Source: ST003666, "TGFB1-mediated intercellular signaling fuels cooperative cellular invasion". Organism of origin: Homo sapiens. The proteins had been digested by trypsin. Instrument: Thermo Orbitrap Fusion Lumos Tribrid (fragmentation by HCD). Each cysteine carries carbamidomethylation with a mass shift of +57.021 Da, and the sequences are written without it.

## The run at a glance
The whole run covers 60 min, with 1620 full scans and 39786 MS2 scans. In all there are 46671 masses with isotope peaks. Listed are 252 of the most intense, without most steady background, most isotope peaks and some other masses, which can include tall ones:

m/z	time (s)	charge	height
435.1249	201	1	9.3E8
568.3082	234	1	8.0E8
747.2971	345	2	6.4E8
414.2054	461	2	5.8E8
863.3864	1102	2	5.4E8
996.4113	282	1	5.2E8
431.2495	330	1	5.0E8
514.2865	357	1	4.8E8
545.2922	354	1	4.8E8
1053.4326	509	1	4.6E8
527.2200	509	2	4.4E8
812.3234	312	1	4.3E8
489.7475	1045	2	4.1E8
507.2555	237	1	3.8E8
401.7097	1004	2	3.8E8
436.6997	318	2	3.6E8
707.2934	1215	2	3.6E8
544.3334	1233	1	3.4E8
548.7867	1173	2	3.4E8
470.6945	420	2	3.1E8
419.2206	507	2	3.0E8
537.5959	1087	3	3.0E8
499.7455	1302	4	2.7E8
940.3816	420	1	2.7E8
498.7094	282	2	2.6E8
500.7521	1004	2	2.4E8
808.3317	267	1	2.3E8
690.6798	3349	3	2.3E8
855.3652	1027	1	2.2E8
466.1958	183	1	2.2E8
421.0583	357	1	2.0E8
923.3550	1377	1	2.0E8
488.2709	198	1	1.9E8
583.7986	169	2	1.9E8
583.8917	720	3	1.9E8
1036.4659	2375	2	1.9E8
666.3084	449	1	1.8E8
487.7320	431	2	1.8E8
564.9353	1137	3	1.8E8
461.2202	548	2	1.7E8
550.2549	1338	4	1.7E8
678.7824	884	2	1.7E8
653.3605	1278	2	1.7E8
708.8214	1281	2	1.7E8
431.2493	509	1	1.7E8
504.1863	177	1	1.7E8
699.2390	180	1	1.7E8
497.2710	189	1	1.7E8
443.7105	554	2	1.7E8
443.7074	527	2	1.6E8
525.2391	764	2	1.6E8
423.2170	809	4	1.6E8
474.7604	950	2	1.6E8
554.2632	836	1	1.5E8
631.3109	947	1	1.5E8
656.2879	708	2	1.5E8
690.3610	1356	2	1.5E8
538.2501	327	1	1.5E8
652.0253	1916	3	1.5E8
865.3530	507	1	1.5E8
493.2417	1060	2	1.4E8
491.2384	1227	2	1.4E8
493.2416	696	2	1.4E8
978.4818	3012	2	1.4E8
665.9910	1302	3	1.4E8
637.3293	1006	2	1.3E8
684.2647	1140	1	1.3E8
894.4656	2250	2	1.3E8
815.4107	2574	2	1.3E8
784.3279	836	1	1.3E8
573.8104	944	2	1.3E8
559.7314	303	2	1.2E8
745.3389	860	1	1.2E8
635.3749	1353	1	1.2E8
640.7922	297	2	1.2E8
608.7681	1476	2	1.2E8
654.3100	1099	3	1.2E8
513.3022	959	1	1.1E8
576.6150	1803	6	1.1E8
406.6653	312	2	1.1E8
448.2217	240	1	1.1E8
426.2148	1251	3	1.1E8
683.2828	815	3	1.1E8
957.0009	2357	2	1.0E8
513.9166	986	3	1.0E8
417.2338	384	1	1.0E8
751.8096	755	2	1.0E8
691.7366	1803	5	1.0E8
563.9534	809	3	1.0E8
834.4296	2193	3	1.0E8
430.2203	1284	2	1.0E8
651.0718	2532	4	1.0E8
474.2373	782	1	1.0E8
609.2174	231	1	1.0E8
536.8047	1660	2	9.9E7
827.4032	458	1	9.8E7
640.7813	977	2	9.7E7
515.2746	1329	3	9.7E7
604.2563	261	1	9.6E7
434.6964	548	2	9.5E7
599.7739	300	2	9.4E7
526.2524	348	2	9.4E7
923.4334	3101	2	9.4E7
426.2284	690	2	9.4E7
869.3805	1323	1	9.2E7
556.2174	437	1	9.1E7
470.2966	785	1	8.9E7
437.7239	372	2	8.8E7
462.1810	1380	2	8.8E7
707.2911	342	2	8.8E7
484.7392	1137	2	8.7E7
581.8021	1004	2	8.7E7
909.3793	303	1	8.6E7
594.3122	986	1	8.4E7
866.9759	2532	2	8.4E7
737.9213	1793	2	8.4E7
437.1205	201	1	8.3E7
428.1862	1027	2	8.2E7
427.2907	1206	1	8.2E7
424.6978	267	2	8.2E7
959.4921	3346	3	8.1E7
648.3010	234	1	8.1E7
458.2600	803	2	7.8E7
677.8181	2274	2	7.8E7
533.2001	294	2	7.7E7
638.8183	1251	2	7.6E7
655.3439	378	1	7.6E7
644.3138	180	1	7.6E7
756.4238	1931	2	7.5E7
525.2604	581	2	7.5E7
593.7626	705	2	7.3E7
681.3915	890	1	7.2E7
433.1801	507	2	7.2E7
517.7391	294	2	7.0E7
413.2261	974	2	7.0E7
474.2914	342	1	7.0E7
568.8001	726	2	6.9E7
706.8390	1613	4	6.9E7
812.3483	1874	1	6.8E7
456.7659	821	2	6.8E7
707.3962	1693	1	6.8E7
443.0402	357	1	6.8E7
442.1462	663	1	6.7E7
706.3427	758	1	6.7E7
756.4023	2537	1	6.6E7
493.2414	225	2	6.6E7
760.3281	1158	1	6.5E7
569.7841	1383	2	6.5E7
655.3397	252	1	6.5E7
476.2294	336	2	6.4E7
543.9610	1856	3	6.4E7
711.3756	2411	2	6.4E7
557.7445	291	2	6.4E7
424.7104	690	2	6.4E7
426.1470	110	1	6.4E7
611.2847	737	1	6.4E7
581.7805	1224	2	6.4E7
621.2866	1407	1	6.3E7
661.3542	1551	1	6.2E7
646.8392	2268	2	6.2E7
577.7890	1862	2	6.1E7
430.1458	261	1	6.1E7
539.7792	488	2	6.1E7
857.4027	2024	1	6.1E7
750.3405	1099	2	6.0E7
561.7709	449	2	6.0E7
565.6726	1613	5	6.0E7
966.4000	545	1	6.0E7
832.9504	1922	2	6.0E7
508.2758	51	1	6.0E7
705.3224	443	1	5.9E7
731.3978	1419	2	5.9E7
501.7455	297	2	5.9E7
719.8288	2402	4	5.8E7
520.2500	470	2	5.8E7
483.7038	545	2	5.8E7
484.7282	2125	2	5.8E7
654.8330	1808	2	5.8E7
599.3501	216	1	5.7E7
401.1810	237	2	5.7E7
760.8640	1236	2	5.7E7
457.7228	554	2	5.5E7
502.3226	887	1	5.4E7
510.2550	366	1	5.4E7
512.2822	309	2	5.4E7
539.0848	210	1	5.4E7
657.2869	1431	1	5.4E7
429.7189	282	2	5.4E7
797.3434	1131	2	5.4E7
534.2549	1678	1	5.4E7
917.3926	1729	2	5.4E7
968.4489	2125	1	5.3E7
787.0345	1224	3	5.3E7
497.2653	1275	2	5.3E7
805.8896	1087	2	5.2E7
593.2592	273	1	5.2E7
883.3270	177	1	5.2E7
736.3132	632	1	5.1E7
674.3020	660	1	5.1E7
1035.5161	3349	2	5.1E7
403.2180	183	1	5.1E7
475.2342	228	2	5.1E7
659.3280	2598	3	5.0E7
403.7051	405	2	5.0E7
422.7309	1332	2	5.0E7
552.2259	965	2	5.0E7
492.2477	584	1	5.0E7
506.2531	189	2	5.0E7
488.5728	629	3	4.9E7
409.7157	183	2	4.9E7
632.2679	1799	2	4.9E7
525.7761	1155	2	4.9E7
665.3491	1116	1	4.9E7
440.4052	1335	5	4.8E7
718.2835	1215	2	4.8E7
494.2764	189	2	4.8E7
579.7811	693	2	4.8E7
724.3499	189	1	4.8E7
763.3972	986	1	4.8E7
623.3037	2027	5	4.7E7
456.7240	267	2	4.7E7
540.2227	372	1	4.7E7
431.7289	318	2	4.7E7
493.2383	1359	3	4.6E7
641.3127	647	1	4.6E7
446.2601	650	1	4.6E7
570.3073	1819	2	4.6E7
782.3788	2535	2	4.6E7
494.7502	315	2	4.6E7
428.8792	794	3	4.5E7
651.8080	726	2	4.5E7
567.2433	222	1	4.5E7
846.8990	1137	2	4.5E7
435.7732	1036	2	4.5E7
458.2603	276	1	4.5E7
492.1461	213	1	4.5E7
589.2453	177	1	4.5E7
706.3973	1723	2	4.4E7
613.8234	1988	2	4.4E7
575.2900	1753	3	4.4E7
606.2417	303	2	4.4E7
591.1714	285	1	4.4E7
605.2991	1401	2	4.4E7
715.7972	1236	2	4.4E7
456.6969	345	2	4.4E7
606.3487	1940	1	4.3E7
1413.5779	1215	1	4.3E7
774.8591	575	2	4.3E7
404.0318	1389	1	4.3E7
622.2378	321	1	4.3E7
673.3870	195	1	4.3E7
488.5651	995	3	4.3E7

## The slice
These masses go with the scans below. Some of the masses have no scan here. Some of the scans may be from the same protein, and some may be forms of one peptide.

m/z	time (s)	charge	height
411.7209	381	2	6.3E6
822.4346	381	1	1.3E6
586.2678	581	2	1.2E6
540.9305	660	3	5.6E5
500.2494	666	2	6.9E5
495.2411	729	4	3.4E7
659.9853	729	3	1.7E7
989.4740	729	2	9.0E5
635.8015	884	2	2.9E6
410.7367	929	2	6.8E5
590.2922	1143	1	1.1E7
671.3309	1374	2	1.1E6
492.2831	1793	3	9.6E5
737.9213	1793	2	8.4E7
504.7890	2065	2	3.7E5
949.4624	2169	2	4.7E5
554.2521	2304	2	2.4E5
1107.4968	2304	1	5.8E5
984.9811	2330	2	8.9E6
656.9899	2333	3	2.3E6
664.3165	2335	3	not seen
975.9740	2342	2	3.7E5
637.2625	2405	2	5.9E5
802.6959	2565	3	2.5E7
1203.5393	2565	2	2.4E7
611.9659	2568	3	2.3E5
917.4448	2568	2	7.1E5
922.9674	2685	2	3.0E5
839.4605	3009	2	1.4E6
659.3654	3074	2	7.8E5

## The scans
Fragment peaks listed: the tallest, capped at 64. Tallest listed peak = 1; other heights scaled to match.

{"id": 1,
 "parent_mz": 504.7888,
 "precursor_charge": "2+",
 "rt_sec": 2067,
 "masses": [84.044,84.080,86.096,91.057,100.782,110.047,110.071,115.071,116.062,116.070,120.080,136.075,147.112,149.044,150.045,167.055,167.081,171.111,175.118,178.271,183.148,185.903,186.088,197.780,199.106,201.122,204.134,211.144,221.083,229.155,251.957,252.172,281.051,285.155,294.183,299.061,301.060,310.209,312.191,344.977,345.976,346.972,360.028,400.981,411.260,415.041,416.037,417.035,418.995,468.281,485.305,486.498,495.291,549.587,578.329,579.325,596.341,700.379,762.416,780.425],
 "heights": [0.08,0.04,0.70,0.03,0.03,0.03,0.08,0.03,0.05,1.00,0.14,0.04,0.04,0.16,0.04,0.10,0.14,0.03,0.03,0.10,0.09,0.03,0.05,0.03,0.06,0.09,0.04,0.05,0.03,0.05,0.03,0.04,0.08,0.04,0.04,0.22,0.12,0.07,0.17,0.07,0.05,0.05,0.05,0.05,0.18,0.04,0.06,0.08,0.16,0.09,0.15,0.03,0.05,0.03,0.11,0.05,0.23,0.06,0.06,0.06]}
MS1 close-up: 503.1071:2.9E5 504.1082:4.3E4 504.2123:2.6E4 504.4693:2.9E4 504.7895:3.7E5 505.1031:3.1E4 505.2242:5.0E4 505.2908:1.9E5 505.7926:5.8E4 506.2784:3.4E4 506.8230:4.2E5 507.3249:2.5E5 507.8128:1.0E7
Ions assigned:
84.04 immonium Q-NH3
86.10 immonium L/I
116.07 y1
171.11 a2
186.09 internal GQ
199.11 b2
201.12 internal SI
211.14 y2-H2O
229.16 y2
285.16 internal VGQ
294.18 b3-H2O
312.19 b3
411.26 b4
468.28 b5
495.29 internal PIVGQ
578.33 b6-H2O
596.34 b6
762.42 b8-H2O
780.43 b8
Putative peptide: TPIVGQPSIP (0.99)
Protein: Alpha-2-HS-glycoprotein (AHSG, P12763, Bos taurus), a common contaminant

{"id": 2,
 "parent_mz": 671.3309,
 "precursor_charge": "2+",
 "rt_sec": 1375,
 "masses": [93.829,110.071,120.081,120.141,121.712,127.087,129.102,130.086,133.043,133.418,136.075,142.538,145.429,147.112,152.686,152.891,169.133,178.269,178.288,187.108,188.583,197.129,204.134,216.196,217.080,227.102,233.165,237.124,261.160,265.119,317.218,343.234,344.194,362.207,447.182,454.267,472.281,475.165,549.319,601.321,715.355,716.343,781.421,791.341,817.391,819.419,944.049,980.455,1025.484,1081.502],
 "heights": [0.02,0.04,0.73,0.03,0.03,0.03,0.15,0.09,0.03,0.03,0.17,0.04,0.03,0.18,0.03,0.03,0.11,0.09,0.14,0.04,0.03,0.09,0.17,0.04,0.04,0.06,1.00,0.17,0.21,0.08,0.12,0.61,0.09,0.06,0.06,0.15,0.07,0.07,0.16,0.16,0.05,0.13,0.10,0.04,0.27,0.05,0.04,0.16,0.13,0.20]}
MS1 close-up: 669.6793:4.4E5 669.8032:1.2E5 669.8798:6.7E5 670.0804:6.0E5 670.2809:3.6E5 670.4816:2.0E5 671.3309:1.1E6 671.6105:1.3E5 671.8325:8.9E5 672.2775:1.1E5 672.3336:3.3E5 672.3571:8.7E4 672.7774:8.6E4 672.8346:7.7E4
Ions assigned:
120.08 immonium F
129.10 y1-H2O
130.09 y1-NH3
136.08 immonium Y
147.11 y1
169.13 internal PV-CO
197.13 internal PV
217.08 internal TD
227.10 internal EP
233.17 a2
237.12 internal TY-CO
261.16 b2
265.12 internal TY
343.23 y3
344.19 b3-H2O
362.21 b3
454.27 y4-H2O
472.28 y4
475.17 internal TDEE
601.32 y5
716.34 y6
817.39 y7
980.46 y8
1081.50 y9
Putative peptide: FITYTDEEPVK (0.99)
Protein: Heterogeneous nuclear ribonucleoprotein D-like (HNRNPDL, O14979)

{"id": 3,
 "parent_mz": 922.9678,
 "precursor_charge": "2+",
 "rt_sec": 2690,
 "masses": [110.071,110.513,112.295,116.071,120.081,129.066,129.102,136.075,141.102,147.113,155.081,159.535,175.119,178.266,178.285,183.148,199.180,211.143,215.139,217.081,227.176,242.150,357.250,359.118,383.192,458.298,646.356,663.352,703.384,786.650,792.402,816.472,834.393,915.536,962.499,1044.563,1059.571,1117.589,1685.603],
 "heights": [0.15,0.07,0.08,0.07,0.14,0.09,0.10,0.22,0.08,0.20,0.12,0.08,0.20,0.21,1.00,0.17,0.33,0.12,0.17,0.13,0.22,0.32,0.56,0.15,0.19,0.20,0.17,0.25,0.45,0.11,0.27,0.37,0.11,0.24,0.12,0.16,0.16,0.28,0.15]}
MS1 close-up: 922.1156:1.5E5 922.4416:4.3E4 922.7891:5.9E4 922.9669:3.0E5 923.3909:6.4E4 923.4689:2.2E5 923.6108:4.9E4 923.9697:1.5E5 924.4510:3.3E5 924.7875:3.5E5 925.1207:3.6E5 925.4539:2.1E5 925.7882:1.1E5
Ions assigned:
129.10 y1-H2O
147.11 y1
199.18 a2
227.18 b2
357.25 y3
359.12 internal DDQ
458.30 y4
646.36 y6
703.38 y7
816.47 y8
915.54 y9
1044.56 y10
Putative peptide: LLTDDQDEVLGGMTPLK (0.99)
Protein: N-acetylglucosamine-6-sulfatase (GNS, P15586)

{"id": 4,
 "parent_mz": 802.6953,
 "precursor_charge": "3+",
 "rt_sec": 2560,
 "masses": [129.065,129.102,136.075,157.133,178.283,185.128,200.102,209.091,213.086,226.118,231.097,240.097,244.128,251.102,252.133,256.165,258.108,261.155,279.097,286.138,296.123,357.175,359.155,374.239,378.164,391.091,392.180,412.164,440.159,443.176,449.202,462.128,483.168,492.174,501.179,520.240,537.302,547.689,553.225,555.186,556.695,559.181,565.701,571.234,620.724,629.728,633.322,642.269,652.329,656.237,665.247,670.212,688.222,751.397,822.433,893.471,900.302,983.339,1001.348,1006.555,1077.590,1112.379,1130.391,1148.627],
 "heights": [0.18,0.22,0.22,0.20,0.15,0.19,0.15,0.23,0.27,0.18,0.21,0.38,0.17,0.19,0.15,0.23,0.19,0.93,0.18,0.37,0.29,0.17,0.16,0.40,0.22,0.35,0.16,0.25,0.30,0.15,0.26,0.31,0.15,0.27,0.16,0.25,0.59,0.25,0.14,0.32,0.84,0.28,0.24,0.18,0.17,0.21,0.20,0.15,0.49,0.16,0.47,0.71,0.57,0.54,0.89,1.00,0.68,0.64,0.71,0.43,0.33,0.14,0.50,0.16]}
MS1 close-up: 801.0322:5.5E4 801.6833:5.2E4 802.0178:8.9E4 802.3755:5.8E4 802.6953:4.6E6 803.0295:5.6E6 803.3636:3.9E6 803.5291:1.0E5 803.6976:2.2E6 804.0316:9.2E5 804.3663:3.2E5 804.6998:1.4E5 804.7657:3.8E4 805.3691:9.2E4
Ions assigned:
129.10 y1-H2O
136.08 immonium Y
157.13 internal AL-CO
185.13 internal AL
200.10 internal QA
209.09 b2-H2O
213.09 internal DP
231.10 internal TE
240.10 internal EQ-H2O
244.13 y2-NH3
251.10 internal DY-CO
256.17 internal AAL
258.11 internal EQ
261.16 y2
279.10 internal DY
286.14 internal AVD
357.18 internal AAVD
359.16 internal TEQ
374.24 y3
378.16 internal VDY
391.09 internal CDD
392.18 internal DYI
440.16 b4-H2O
443.18 internal PDTE
449.20 internal AVDY
462.13 internal ACDD
537.30 y4
555.19 b5-H2O
559.18 internal PACDD
571.23 internal PDTEQ
642.27 internal PDTEQA
652.33 y5
656.24 internal PACDDP
670.21 b6-H2O
688.22 b6
751.40 y6
822.43 y7
893.47 y8
900.30 b8
983.34 b9-H2O
1001.35 b9
1006.56 y9
1077.59 y10
1112.38 b10-H2O
1130.39 b10
1148.63 y11
Putative peptide: EPACDDPDTEQAALAAVDYINK (0.95); else PEACDDPDTEQAALAAVDYINK (0.05)
These differ by one swap of neighbours.
Protein: Alpha-2-HS-glycoprotein (AHSG, P12763, Bos taurus), a common contaminant

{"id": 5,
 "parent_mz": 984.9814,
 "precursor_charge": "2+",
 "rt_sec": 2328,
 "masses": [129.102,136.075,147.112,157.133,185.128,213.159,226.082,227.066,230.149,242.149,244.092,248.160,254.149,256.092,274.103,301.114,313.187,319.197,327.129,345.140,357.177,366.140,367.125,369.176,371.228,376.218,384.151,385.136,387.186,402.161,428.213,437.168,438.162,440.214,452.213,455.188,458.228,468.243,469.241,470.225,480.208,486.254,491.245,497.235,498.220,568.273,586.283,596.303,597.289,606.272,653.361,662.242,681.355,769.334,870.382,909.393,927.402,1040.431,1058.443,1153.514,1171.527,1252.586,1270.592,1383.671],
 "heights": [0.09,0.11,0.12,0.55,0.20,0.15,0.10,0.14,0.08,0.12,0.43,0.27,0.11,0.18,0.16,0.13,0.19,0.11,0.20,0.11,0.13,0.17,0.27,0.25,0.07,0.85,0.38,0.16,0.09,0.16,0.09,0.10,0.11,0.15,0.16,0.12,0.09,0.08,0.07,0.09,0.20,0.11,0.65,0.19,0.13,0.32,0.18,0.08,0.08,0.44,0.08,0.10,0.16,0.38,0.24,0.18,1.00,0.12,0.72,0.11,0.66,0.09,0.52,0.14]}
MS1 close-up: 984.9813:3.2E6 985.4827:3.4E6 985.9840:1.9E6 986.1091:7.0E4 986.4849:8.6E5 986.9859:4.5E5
Ions assigned:
129.10 y1-H2O
136.08 immonium Y
147.11 y1
157.13 a2
185.13 b2
213.16 internal IV
230.15 y2-H2O
242.15 internal IQ
244.09 internal QD
248.16 y2
256.09 internal DGT-H2O
274.10 internal DGT
301.11 internal QDG
313.19 b3
319.20 y3
345.14 internal DGAT
357.18 internal IQD
371.23 internal GTIV
376.22 y4
387.19 internal DGTI
402.16 internal QDGT
428.21 b4
437.17 internal GTYD
491.25 y5
568.27 b6-H2O
586.28 b6
606.27 y6
681.36 b7-H2O
769.33 y7
870.38 y8
909.39 y9-H2O
927.40 y9
1040.43 y10-H2O
1058.44 y10
1153.51 y11-H2O
1171.53 y11
1252.59 y12-H2O
1270.59 y12
1383.67 y13
Putative peptide: AIQDGTIVLMGTYDDGATK (0.99)
Protein: Protein FAM3C (FAM3C, Q92520)

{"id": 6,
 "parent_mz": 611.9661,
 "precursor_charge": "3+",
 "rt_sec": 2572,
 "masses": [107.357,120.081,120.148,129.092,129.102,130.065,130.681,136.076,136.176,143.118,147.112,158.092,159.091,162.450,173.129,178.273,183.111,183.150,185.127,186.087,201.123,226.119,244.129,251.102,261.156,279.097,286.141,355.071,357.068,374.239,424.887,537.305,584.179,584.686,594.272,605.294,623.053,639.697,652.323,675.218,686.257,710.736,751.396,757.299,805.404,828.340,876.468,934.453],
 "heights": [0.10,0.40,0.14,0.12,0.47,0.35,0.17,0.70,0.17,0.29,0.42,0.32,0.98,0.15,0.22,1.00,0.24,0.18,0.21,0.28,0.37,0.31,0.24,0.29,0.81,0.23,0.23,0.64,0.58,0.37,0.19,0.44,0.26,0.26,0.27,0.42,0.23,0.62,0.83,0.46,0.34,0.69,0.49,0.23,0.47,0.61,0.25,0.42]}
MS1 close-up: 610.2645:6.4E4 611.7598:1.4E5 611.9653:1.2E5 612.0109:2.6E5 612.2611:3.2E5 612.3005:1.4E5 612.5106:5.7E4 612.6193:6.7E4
Compared with scan 4, this peptide measures about 572.19 Da lighter. Shared peaks include that scan's y2, y3, y4, y5 and y6.
Ions assigned:
129.10 y1-H2O
136.08 immonium Y
147.11 y1
244.13 y2-NH3
261.16 y2
286.14 internal AVD
374.24 y3
537.31 y4
652.32 y5
686.26 b6
751.40 y6
757.30 b7
805.40 y7-NH3
828.34 b8
Putative peptide: DPDTEQAALAAVDYINK (0.99)
Protein: Alpha-2-HS-glycoprotein (AHSG, P12763, Bos taurus), a common contaminant

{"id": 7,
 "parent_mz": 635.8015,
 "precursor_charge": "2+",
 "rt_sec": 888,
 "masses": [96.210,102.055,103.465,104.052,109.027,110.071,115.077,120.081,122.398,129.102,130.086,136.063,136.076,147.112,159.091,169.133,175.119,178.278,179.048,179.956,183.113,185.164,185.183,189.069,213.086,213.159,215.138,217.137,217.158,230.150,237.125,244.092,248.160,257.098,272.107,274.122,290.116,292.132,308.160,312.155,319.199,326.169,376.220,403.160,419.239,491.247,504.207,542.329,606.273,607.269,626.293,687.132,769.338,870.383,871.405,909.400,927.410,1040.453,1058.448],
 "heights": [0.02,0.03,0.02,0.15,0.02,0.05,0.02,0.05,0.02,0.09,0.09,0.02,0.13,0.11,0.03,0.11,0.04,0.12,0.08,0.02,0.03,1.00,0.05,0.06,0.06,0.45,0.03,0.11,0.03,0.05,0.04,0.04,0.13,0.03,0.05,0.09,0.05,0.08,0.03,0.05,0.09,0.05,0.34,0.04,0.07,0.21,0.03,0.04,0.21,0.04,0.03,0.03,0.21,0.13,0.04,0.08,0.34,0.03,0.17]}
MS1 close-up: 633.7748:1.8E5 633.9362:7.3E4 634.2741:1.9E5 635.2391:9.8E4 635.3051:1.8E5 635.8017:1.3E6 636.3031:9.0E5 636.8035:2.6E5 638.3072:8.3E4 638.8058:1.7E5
Compared with scan 5, the neutral mass is about 698.36 Da lighter. Shared peaks include scan 5's y3, y4, y5, y6, y7, y8, y9 and y10.
Ions assigned:
104.05 immonium M
129.10 y1-H2O
130.09 y1-NH3
136.08 immonium Y
147.11 y1
185.16 a2
189.07 internal MG
213.16 b2
230.15 y2-H2O
244.09 internal DGA
248.16 y2
272.11 internal MGT-H2O
290.12 internal MGT
319.20 y3
376.22 y4
491.25 y5
606.27 y6
769.34 y7
870.38 y8
909.40 y9-H2O
927.41 y9
1040.45 y10-H2O
1058.45 y10
Putative peptide: VLMGTYDDGATK (0.99)
Protein: Protein FAM3C (FAM3C, Q92520)

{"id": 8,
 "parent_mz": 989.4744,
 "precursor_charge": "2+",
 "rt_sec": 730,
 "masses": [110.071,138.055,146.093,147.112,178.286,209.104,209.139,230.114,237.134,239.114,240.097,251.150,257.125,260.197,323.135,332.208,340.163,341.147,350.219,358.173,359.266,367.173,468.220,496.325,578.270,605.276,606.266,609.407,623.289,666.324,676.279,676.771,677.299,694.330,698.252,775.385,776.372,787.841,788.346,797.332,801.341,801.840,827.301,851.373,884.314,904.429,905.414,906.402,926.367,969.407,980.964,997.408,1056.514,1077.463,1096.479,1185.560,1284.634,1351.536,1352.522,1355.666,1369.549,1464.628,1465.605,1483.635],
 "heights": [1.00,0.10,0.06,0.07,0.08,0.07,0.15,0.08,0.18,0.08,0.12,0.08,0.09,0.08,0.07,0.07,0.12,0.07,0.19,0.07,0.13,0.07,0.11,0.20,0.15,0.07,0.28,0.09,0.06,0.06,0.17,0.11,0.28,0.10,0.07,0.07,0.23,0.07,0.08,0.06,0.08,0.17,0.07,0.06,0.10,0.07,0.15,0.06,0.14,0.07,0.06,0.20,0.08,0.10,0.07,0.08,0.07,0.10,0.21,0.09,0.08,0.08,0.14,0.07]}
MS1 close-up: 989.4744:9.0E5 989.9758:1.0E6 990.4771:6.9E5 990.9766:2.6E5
Ions assigned:
110.07 immonium H
147.11 y1
209.10 internal HA
209.14 internal HV-CO
230.11 internal QT
237.13 internal HV
239.11 b2-H2O
240.10 b2-NH3
251.15 internal IH
257.13 b2
260.20 y2
340.16 b3-H2O
341.15 b3-NH3
350.22 internal IHV
358.17 b3
359.27 y3
367.17 internal TQH
468.22 b4-H2O
496.33 y4
605.28 b5-H2O
606.27 b5-NH3
609.41 y5
623.29 b5
676.28 b12-H2O++
676.77 b12-NH3++
677.30 b6-NH3
694.33 b6
775.39 b7-H2O
776.37 b7-NH3
801.34 b14-H2O++
801.84 b14-NH3++
851.37 b15-NH3++
904.43 b8-H2O
905.41 b8-NH3
980.96 precursor-NH3++
1056.51 y9
1077.46 b10-NH3
1185.56 y10
1284.63 y11
1351.54 b12-H2O
1352.52 b12-NH3
1355.67 y12
1369.55 b12
1464.63 b13-H2O
1465.61 b13-NH3
Putative peptide: QQTQHAVEGDCDIHVLK (0.99)
Protein: Alpha-2-HS-glycoprotein (AHSG, P12763, Bos taurus), a common contaminant

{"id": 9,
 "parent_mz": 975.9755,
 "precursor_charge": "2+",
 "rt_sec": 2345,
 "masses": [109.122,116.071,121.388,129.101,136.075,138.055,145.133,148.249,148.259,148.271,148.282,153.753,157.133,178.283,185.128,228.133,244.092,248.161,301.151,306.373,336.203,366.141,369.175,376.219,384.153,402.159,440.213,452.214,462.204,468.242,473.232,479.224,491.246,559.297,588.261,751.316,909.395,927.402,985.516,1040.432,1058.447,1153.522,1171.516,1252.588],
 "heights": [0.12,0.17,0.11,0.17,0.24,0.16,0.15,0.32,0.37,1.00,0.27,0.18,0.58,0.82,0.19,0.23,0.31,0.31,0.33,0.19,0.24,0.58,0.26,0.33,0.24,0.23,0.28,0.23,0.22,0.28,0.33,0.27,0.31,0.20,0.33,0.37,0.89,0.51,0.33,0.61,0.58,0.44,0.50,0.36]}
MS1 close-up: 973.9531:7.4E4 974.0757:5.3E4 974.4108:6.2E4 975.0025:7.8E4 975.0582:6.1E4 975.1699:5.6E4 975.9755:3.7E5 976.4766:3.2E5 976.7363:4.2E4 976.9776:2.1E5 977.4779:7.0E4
Ions assigned: none
Putative peptide: no reliable match

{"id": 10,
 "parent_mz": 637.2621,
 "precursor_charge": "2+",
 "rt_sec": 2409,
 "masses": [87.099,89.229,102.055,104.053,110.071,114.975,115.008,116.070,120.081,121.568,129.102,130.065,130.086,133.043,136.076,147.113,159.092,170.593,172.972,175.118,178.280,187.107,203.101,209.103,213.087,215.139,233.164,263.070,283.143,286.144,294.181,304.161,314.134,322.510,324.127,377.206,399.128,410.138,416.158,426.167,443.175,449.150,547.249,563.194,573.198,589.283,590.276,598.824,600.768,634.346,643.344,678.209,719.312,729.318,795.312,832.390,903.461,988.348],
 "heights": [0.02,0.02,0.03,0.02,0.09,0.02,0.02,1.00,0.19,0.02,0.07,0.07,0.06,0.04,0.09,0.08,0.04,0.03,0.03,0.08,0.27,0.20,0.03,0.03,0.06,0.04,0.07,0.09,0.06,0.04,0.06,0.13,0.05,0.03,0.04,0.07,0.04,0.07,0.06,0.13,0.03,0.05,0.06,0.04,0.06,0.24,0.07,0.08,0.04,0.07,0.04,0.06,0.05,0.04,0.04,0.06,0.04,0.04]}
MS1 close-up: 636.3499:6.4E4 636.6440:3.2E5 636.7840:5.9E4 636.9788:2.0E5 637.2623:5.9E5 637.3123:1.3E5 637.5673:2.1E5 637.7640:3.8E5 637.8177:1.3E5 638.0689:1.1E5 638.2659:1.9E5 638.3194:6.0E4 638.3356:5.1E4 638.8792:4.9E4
Ions assigned:
104.05 immonium M
116.07 y1
120.08 immonium F
136.08 immonium Y
159.09 immonium W
187.11 y2
283.14 a2
410.14 internal FDM[Oxidation]
416.16 internal WGGD
426.17 b3
449.15 internal DM[Oxidation]W
573.20 b4
988.35 b8
Putative peptide: YFDM[Oxidation]WGGDVAP (0.99)
Protein: Protein FAM3C (FAM3C, Q92520)

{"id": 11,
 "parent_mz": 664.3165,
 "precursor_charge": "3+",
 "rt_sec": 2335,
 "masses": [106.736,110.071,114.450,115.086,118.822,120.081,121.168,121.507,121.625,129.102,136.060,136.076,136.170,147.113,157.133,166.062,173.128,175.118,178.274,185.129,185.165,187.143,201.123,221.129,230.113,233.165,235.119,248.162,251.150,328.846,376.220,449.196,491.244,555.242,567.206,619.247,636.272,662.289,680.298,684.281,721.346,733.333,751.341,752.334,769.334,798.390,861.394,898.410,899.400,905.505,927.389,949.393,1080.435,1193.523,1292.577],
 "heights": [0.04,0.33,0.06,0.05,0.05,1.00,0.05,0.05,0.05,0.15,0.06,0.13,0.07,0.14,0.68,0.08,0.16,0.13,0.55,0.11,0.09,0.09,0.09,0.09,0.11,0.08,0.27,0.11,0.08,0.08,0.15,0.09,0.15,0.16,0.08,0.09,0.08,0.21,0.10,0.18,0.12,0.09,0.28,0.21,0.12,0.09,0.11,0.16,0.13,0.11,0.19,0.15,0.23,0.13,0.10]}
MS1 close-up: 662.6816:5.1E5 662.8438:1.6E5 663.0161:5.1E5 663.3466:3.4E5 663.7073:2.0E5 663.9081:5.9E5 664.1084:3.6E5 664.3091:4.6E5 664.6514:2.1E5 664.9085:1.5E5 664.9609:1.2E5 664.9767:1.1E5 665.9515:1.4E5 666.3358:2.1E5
Compared with scan 5, this peptide measures about 21.98 Da heavier. Recurring here: that scan's b2, y1, y2, y4 and y5. Shifted by that mass: scan 5's y9 to 949.39, y10 to 1080.44, y11 to 1193.52, y12 to 1292.58.
Ions assigned:
129.10 y1-H2O
136.08 immonium Y
147.11 y1
157.13 a2
185.13 b2
230.11 internal GAT
248.16 y2
376.22 y4
491.24 y5
949.39 y9
1080.44 y10
1193.52 y11
1292.58 y12
Putative peptide: AIQDGTIVLMGTYDDGATK plus a sodium ion in place of a proton (+21.982 Da), site not determined (0.90)
Protein: Protein FAM3C (FAM3C, Q92520)

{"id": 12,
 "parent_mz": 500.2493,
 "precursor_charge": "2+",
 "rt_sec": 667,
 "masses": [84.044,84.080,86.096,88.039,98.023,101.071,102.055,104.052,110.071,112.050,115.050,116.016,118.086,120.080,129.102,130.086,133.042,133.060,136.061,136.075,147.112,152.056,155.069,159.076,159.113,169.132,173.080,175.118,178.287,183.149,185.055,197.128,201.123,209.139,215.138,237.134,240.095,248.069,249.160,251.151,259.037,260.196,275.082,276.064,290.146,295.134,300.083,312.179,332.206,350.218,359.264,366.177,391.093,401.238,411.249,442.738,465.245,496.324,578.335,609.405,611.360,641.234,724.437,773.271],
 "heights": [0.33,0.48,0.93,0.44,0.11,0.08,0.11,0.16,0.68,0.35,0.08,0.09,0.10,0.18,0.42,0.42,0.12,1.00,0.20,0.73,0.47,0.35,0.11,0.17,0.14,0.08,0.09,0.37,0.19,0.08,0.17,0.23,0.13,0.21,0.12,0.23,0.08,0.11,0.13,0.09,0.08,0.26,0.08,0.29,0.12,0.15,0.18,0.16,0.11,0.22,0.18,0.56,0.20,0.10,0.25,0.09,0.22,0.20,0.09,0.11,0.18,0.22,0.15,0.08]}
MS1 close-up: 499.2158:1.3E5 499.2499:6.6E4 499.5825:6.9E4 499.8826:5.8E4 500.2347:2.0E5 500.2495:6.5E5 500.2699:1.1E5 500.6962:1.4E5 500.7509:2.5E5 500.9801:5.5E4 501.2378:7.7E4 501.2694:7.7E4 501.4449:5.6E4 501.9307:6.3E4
Against scan 8, the neutral mass is about 978.45 Da lighter. Recurring here: that scan's y1, y2, y3, y4 and y5. Moved by the same mass: scan 8's b12 to 391.09 (b3 here).
Ions assigned:
84.08 immonium K-NH3
86.10 immonium L/I
88.04 a1
110.07 immonium H
129.10 y1-H2O
130.09 y1-NH3
133.04 immonium C(cam)
147.11 y1
248.07 a2
260.20 y2
276.06 b2
350.22 internal IHV
359.26 y3
366.18 internal DIH
391.09 b3
442.74 y7++
465.25 internal DIHV
496.32 y4
609.41 y5
641.23 b5
724.44 y6
Putative peptide: DCDIHVLK (0.99)
Protein: Alpha-2-HS-glycoprotein (AHSG, P12763, Bos taurus), a common contaminant

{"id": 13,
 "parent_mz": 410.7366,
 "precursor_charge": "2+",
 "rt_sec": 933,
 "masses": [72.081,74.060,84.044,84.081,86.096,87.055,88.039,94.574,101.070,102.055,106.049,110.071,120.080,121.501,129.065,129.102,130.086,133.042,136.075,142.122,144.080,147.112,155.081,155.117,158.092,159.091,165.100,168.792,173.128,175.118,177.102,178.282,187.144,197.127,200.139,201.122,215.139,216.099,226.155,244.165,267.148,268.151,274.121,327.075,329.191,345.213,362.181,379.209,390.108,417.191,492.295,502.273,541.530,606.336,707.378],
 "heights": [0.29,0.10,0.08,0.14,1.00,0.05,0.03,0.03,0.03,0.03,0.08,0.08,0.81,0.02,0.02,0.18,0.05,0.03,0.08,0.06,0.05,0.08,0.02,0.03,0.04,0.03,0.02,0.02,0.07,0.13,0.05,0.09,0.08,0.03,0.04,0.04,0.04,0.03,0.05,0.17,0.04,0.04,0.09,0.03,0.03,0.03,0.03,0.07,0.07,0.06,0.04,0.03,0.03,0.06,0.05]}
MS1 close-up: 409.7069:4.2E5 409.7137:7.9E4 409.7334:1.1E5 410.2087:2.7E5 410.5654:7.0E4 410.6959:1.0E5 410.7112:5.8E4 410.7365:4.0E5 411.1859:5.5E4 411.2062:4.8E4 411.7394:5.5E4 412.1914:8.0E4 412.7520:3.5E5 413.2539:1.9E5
Ions assigned:
74.06 immonium T
86.10 immonium L/I
87.06 immonium N
120.08 immonium F
158.09 y1-NH3
175.12 y1
187.14 a2
197.13 b2-H2O
215.14 b2
216.10 internal TN
362.18 y3-NH3
379.21 y3
492.30 y4
606.34 y5
707.38 y6
Putative peptide: ITNLGFR (0.80); else something unlisted (0.20)
Protein: Protein FAM3C (FAM3C, Q92520), if the peptide is right

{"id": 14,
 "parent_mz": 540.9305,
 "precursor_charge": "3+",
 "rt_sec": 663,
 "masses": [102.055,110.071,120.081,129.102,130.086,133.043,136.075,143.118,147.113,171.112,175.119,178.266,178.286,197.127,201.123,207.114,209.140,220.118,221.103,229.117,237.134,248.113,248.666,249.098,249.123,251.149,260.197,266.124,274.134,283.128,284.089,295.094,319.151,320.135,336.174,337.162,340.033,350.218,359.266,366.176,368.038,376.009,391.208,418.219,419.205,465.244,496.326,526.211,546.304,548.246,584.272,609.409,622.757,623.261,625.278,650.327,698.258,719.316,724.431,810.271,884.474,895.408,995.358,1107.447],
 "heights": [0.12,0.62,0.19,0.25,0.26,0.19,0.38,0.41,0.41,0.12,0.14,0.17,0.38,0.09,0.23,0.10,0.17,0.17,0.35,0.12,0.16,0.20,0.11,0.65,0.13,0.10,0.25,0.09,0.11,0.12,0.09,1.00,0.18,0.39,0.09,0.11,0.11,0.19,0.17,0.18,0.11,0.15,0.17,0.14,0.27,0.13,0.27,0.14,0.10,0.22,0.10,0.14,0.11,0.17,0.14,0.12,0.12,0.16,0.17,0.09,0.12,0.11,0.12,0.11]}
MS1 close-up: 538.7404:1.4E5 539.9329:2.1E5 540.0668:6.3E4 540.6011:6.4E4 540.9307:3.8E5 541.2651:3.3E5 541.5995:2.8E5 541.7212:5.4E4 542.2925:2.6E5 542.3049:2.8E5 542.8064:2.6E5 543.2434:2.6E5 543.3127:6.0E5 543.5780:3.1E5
Compared with scan 8, the neutral mass is about 357.16 Da lighter. Recurring here: that scan's y1, y2, y3, y4 and y5. Moved by the same mass: scan 8's b5 to 266.12 (b2 here), b6 to 337.16 (b3 here).
Ions assigned:
102.06 immonium E
110.07 immonium H
129.10 y1-H2O
130.09 y1-NH3
133.04 immonium C(cam)
143.12 internal AV-CO
147.11 y1
171.11 internal AV
201.12 internal VE-CO
209.14 internal HV-CO
229.12 internal VE
237.13 internal HV
248.11 b2-H2O
248.67 y4++
249.10 b2-NH3
251.15 internal IH
260.20 y2
266.12 b2
274.13 b5-H2O++
319.15 b3-H2O
320.14 b3-NH3
337.16 b3
350.22 internal IHV
359.27 y3
366.18 internal DIH
418.22 b4-H2O
419.21 b4-NH3
465.24 internal DIHV
496.33 y4
526.21 internal CDIH
548.25 b5-NH3
584.27 y10-H2O++
609.41 y5
622.76 b11-H2O++
623.26 b11-NH3++
719.32 b7-H2O
724.43 y6
884.47 y7
995.36 b9-NH3
1107.45 b10-H2O
Putative peptide: QHAVEGDCDIHVLK (0.99)
Protein: Alpha-2-HS-glycoprotein (AHSG, P12763, Bos taurus), a common contaminant

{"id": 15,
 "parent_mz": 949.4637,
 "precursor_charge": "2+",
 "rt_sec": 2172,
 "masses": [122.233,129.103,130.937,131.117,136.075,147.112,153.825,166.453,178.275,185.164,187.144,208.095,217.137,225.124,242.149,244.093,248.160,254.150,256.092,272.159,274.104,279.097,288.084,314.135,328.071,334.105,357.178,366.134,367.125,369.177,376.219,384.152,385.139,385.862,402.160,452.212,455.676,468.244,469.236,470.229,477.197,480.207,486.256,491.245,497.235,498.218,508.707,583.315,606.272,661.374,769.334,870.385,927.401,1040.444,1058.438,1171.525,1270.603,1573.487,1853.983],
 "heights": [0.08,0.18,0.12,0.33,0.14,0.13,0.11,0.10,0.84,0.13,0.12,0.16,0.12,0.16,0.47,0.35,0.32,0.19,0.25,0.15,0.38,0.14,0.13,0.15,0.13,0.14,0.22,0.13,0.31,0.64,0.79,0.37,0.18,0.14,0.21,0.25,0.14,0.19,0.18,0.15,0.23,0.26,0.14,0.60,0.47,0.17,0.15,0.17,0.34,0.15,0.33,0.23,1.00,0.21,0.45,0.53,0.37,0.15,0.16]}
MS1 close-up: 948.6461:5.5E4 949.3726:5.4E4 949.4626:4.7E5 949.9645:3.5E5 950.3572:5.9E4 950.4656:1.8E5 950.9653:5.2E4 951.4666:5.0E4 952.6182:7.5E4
Compared with scan 5, the neutral mass is about 71.04 Da lighter. Recurring here: scan 5's y5, y6, y7, y8, y9, y10, y11 and y12. Moved by the same mass: that scan's b3 to 242.15 (b2 here), b4 to 357.18 (b3 here).
Ions assigned:
129.10 y1-H2O
136.08 immonium Y
147.11 y1
225.12 b2-NH3
242.15 b2
244.09 internal QD
248.16 y2
254.15 internal GTI-H2O
256.09 internal DGT-H2O
272.16 internal GTI
274.10 internal DGT
279.10 internal YD
288.08 internal DDG
357.18 b3
376.22 y4
402.16 internal QDGT
491.25 y5
497.24 b5-H2O
498.22 b5-NH3
606.27 y6
769.33 y7
870.39 y8
927.40 y9
1040.44 y10-H2O
1058.44 y10
1171.53 y11
1270.60 y12
Putative peptide: IQDGTIVLMGTYDDGATK (0.99)
Protein: Protein FAM3C (FAM3C, Q92520)

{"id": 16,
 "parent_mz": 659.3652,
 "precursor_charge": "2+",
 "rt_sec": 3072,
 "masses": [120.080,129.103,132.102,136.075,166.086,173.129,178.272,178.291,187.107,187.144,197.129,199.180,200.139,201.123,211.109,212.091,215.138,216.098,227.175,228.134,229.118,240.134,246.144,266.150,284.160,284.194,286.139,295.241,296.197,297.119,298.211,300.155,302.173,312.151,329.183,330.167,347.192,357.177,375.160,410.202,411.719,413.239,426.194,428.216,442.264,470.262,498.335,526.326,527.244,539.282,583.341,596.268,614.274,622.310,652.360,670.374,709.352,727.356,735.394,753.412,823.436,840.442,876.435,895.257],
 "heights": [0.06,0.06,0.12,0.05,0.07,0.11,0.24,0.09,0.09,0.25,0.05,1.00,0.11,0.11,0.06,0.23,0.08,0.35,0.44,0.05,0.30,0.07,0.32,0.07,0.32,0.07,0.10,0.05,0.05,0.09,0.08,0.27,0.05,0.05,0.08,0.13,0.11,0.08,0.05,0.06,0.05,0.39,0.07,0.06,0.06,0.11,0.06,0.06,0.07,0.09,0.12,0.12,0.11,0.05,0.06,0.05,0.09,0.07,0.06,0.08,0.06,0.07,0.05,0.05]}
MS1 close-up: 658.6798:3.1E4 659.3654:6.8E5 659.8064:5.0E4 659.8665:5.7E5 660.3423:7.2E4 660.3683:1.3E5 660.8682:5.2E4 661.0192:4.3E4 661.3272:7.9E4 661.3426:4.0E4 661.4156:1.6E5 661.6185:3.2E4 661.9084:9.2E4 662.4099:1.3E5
Ions assigned:
132.10 y1
173.13 internal SI-CO
187.14 internal IT-CO
197.13 internal IT-H2O
199.18 a2
201.12 internal SI
215.14 internal IT
216.10 internal TN
227.18 b2
228.13 y2-H2O
229.12 y2-NH3
246.14 y2
284.16 internal TSI-H2O
286.14 internal DLG
298.21 b3
300.16 internal IAD
302.17 internal TSI
329.18 y3-H2O
330.17 y3-NH3
347.19 y3
357.18 internal ADLG
413.24 b4
442.26 y4-H2O
526.33 b5
583.34 b6
652.36 b7-H2O
670.37 b7
735.39 y7
753.41 b8-H2O
840.44 b9-H2O
Putative peptide: LIADLGSTSITNL (0.99)
Protein: Protein FAM3C (FAM3C, Q92520)

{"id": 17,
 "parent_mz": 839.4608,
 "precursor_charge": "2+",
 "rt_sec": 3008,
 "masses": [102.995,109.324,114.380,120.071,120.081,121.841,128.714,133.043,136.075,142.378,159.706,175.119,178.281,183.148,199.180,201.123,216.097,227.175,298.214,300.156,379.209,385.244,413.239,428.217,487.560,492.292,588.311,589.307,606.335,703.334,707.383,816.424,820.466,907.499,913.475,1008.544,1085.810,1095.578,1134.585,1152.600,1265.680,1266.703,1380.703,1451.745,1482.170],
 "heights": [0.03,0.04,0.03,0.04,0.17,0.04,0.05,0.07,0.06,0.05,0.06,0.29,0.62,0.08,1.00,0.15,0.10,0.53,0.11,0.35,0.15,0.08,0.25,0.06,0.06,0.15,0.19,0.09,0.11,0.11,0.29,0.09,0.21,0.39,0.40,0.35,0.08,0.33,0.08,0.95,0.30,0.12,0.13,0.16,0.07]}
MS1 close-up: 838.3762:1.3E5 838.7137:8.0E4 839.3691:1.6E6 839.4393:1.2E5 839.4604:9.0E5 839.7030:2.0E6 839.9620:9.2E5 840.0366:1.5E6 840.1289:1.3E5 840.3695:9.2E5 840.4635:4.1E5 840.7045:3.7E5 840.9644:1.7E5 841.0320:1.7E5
Against scan 16, this peptide measures about 360.19 Da heavier. Recurring here: that scan's b2, b3 and b4. Shifted by that mass: scan 16's y1 to 492.29 (y4 here), y2 to 606.34 (y5 here), y3 to 707.38 (y6 here), y7 to 1095.58 (y10 here).
Ions assigned:
120.08 immonium F
175.12 y1
199.18 a2
201.12 internal SI
216.10 internal TN
227.18 b2
298.21 b3
300.16 internal IAD
379.21 y3
385.24 a4
413.24 b4
492.29 y4
589.31 y5-NH3
606.34 y5
707.38 y6
820.47 y7
907.50 y8
1008.54 y9
1095.58 y10
1134.59 y11-H2O
1152.60 y11
1265.68 y12
1380.70 y13
1451.75 y14
Putative peptide: LIADLGSTSITNLGFR (0.99)
Protein: Protein FAM3C (FAM3C, Q92520)

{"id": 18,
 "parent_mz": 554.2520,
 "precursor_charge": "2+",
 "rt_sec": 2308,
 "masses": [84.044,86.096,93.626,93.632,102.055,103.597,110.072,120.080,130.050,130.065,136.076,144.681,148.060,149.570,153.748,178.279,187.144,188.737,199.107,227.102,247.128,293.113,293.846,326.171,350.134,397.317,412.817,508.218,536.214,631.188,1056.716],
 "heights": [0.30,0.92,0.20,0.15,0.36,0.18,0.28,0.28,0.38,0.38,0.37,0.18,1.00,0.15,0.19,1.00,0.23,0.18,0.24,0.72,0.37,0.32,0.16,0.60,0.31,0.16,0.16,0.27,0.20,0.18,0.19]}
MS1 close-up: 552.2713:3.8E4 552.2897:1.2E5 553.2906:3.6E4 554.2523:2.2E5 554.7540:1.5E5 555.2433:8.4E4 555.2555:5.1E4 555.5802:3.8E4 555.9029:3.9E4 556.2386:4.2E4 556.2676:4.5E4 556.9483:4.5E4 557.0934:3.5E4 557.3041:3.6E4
Ions assigned:
84.04 immonium E-H2O
102.06 immonium E
130.05 y1-H2O
136.08 immonium Y
148.06 y1
247.13 y2
293.11 b2
326.17 internal PEV
350.13 b3
508.22 a4
536.21 b4
Putative peptide: YEGWPEVVE (0.99)
Protein: Protein FAM3C (FAM3C, Q92520)

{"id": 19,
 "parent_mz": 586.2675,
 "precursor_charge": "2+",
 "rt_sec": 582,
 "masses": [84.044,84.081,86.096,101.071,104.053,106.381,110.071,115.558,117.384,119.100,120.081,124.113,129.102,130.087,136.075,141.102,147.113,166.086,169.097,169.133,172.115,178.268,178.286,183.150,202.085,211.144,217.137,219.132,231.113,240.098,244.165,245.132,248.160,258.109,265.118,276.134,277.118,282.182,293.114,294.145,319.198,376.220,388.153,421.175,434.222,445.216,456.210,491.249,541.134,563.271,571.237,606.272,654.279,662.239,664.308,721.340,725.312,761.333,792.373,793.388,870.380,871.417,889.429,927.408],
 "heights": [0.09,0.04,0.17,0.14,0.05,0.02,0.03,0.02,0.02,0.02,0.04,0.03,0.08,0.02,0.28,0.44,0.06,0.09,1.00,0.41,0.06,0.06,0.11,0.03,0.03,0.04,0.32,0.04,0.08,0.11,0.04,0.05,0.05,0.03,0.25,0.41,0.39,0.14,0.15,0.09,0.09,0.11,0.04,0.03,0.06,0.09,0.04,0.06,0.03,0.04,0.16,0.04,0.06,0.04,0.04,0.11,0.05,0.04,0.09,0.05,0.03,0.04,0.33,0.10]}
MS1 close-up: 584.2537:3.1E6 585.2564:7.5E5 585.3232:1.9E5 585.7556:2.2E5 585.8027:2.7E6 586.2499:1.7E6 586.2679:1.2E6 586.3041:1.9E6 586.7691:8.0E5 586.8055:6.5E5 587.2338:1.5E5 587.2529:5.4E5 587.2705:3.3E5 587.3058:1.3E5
Compared with scan 7, this peptide measures about 99.07 Da lighter. Recurring here: scan 7's y1, y2, y3, y4, y5, y6, y8 and y9.
Ions assigned:
84.08 immonium K-NH3
86.10 immonium L/I
104.05 immonium M
129.10 y1-H2O
130.09 y1-NH3
136.08 immonium Y
147.11 y1
217.14 a2
245.13 b2
248.16 y2
319.20 y3
376.22 y4
491.25 y5
606.27 y6
870.38 y8
927.41 y9
Putative peptide: LMGTYDDGATK (0.98)
Protein: Protein FAM3C (FAM3C, Q92520)

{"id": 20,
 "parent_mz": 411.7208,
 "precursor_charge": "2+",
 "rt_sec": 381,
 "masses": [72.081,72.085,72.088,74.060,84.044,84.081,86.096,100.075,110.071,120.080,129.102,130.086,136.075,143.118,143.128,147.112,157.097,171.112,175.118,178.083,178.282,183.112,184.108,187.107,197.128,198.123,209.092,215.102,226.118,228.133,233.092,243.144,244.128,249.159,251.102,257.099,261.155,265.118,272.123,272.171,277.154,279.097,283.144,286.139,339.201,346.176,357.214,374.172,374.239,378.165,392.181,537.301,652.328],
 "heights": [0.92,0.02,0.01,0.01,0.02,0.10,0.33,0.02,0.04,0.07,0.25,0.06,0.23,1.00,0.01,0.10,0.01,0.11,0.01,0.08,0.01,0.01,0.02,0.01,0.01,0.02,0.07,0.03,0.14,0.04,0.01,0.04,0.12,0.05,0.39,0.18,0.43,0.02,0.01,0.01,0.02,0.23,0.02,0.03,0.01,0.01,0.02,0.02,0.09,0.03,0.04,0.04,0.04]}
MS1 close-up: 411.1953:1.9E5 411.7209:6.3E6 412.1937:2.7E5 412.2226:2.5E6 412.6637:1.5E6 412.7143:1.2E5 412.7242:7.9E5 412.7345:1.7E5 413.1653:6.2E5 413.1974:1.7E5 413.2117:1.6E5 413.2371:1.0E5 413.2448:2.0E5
Compared with scan 6, this peptide measures about 1011.45 Da lighter. Shared peaks include scan 6's y1, y2, y3, y4 and y5.
Ions assigned:
72.08 immonium V
84.08 immonium K-NH3
86.10 immonium L/I
129.10 y1-H2O
130.09 y1-NH3
136.08 immonium Y
143.12 a2
147.11 y1
171.11 b2
187.11 internal VD-CO
215.10 internal VD
228.13 internal IN
243.14 y2-H2O
244.13 y2-NH3
249.16 internal YI-CO
251.10 internal DY-CO
261.16 y2
277.15 internal YI
279.10 internal DY
286.14 b3
357.21 y3-NH3
374.24 y3
378.17 internal VDY
392.18 internal DYI
537.30 y4
652.33 y5
Putative peptide: AVDYINK (0.98)
Protein: Alpha-2-HS-glycoprotein (AHSG, P12763, Bos taurus), a common contaminant

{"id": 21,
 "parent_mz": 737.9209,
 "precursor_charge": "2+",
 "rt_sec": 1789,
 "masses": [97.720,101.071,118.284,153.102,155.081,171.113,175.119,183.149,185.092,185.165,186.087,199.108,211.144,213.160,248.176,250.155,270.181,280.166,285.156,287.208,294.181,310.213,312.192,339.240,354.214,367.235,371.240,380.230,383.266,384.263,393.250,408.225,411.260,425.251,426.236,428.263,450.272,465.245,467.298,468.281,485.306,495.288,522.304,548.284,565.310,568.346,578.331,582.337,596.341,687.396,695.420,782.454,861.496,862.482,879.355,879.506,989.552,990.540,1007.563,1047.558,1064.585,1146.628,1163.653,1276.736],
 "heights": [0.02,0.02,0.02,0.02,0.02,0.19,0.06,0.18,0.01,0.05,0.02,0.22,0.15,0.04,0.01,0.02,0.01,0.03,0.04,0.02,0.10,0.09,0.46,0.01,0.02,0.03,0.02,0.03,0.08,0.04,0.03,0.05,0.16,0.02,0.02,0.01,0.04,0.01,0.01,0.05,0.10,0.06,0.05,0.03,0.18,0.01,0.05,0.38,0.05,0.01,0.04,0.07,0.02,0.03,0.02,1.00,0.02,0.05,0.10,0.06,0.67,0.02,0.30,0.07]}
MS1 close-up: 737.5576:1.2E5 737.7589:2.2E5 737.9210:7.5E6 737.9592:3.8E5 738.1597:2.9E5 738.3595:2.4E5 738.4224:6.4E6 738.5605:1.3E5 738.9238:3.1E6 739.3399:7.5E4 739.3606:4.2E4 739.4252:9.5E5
Compared with scan 1, this peptide measures about 466.26 Da heavier. Recurring here: that scan's b2, b3, b4, b5 and b6. Moved by the same mass: scan 1's y1 to 582.34 (y6 here), y2 to 695.42 (y7 here).
Ions assigned:
101.07 immonium Q
155.08 internal PG
171.11 a2
175.12 y1
183.15 internal PI-CO
185.09 internal PS
185.17 internal IV-CO
186.09 internal GQ
199.11 b2
211.14 internal PI
213.16 internal IV
270.18 internal IVG
285.16 internal VGQ
294.18 b3-H2O
310.21 internal PIV
312.19 b3
354.21 y3-NH3
367.24 internal PIVG
371.24 y3
383.27 a4
393.25 b4-H2O
408.23 internal PGGPV
411.26 b4
426.24 internal QPSI
428.26 y4
450.27 b5-H2O
468.28 b5
565.31 y6-NH3
568.35 a6
578.33 b6-H2O
582.34 y6
596.34 b6
687.40 y14++
695.42 y7
782.45 y8
861.50 y9-H2O
862.48 y9-NH3
879.51 y9
989.55 y10-H2O
990.54 y10-NH3
1007.56 y10
1047.56 y11-NH3
1064.59 y11
1146.63 y12-NH3
1163.65 y12
1276.74 y13
Putative peptide: TPIVGQPSIPGGPVR (0.99)
Protein: Alpha-2-HS-glycoprotein (AHSG, P12763, Bos taurus), a common contaminant

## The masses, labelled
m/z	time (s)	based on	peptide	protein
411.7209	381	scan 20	AVDYINK	AHSG of Bos taurus, a contaminant
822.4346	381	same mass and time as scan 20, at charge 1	AVDYINK	AHSG of Bos taurus, a contaminant
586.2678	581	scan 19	LMGTYDDGATK	FAM3C
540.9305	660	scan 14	QHAVEGDCDIHVLK	AHSG of Bos taurus, a contaminant
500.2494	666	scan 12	DCDIHVLK	AHSG of Bos taurus, a contaminant
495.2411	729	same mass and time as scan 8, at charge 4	QQTQHAVEGDCDIHVLK	AHSG of Bos taurus, a contaminant
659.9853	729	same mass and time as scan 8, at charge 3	QQTQHAVEGDCDIHVLK	AHSG of Bos taurus, a contaminant
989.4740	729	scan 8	QQTQHAVEGDCDIHVLK	AHSG of Bos taurus, a contaminant
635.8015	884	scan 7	VLMGTYDDGATK	FAM3C
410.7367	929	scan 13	ITNLGFR (uncertain)	FAM3C, if the peptide is right
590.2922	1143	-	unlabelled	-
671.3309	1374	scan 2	FITYTDEEPVK	HNRNPDL
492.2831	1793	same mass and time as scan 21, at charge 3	TPIVGQPSIPGGPVR	AHSG of Bos taurus, a contaminant
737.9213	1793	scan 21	TPIVGQPSIPGGPVR	AHSG of Bos taurus, a contaminant
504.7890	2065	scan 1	TPIVGQPSIP	AHSG of Bos taurus, a contaminant
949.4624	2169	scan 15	IQDGTIVLMGTYDDGATK	FAM3C
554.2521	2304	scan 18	YEGWPEVVE	FAM3C
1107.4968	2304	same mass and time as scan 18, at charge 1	YEGWPEVVE	FAM3C
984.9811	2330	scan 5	AIQDGTIVLMGTYDDGATK	FAM3C
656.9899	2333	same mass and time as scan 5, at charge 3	AIQDGTIVLMGTYDDGATK	FAM3C
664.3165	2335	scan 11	AIQDGTIVLMGTYDDGATK, carrying a sodium ion in place of a proton (+21.982 Da) at an undetermined site	FAM3C
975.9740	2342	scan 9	unlabelled	-
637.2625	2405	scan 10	YFDM[Oxidation]WGGDVAP	FAM3C
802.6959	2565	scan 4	EPACDDPDTEQAALAAVDYINK	AHSG of Bos taurus, a contaminant
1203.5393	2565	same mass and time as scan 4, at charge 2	EPACDDPDTEQAALAAVDYINK	AHSG of Bos taurus, a contaminant
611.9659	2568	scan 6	DPDTEQAALAAVDYINK	AHSG of Bos taurus, a contaminant
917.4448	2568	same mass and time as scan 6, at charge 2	DPDTEQAALAAVDYINK	AHSG of Bos taurus, a contaminant
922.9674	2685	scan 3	LLTDDQDEVLGGMTPLK	GNS
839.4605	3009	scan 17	LIADLGSTSITNLGFR	FAM3C
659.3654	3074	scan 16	LIADLGSTSITNL	FAM3C

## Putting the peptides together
- Scans 1, 4, 6, 8, 12, 14, 20 and 21: 8 peptides of Alpha-2-HS-glycoprotein (AHSG, P12763, Bos taurus), a common contaminant. These scans cover residues 29-50, 104-120 and 334-348 of its 359 residues.
- Scans 5, 7, 10, 11, 15, 16, 17, 18 and 19: 8 peptides of Protein FAM3C (FAM3C, Q92520). These scans cover residues 121-131, 138-156, 164-179 and 209-217 of its 227 residues. Scan 13 may belong here too.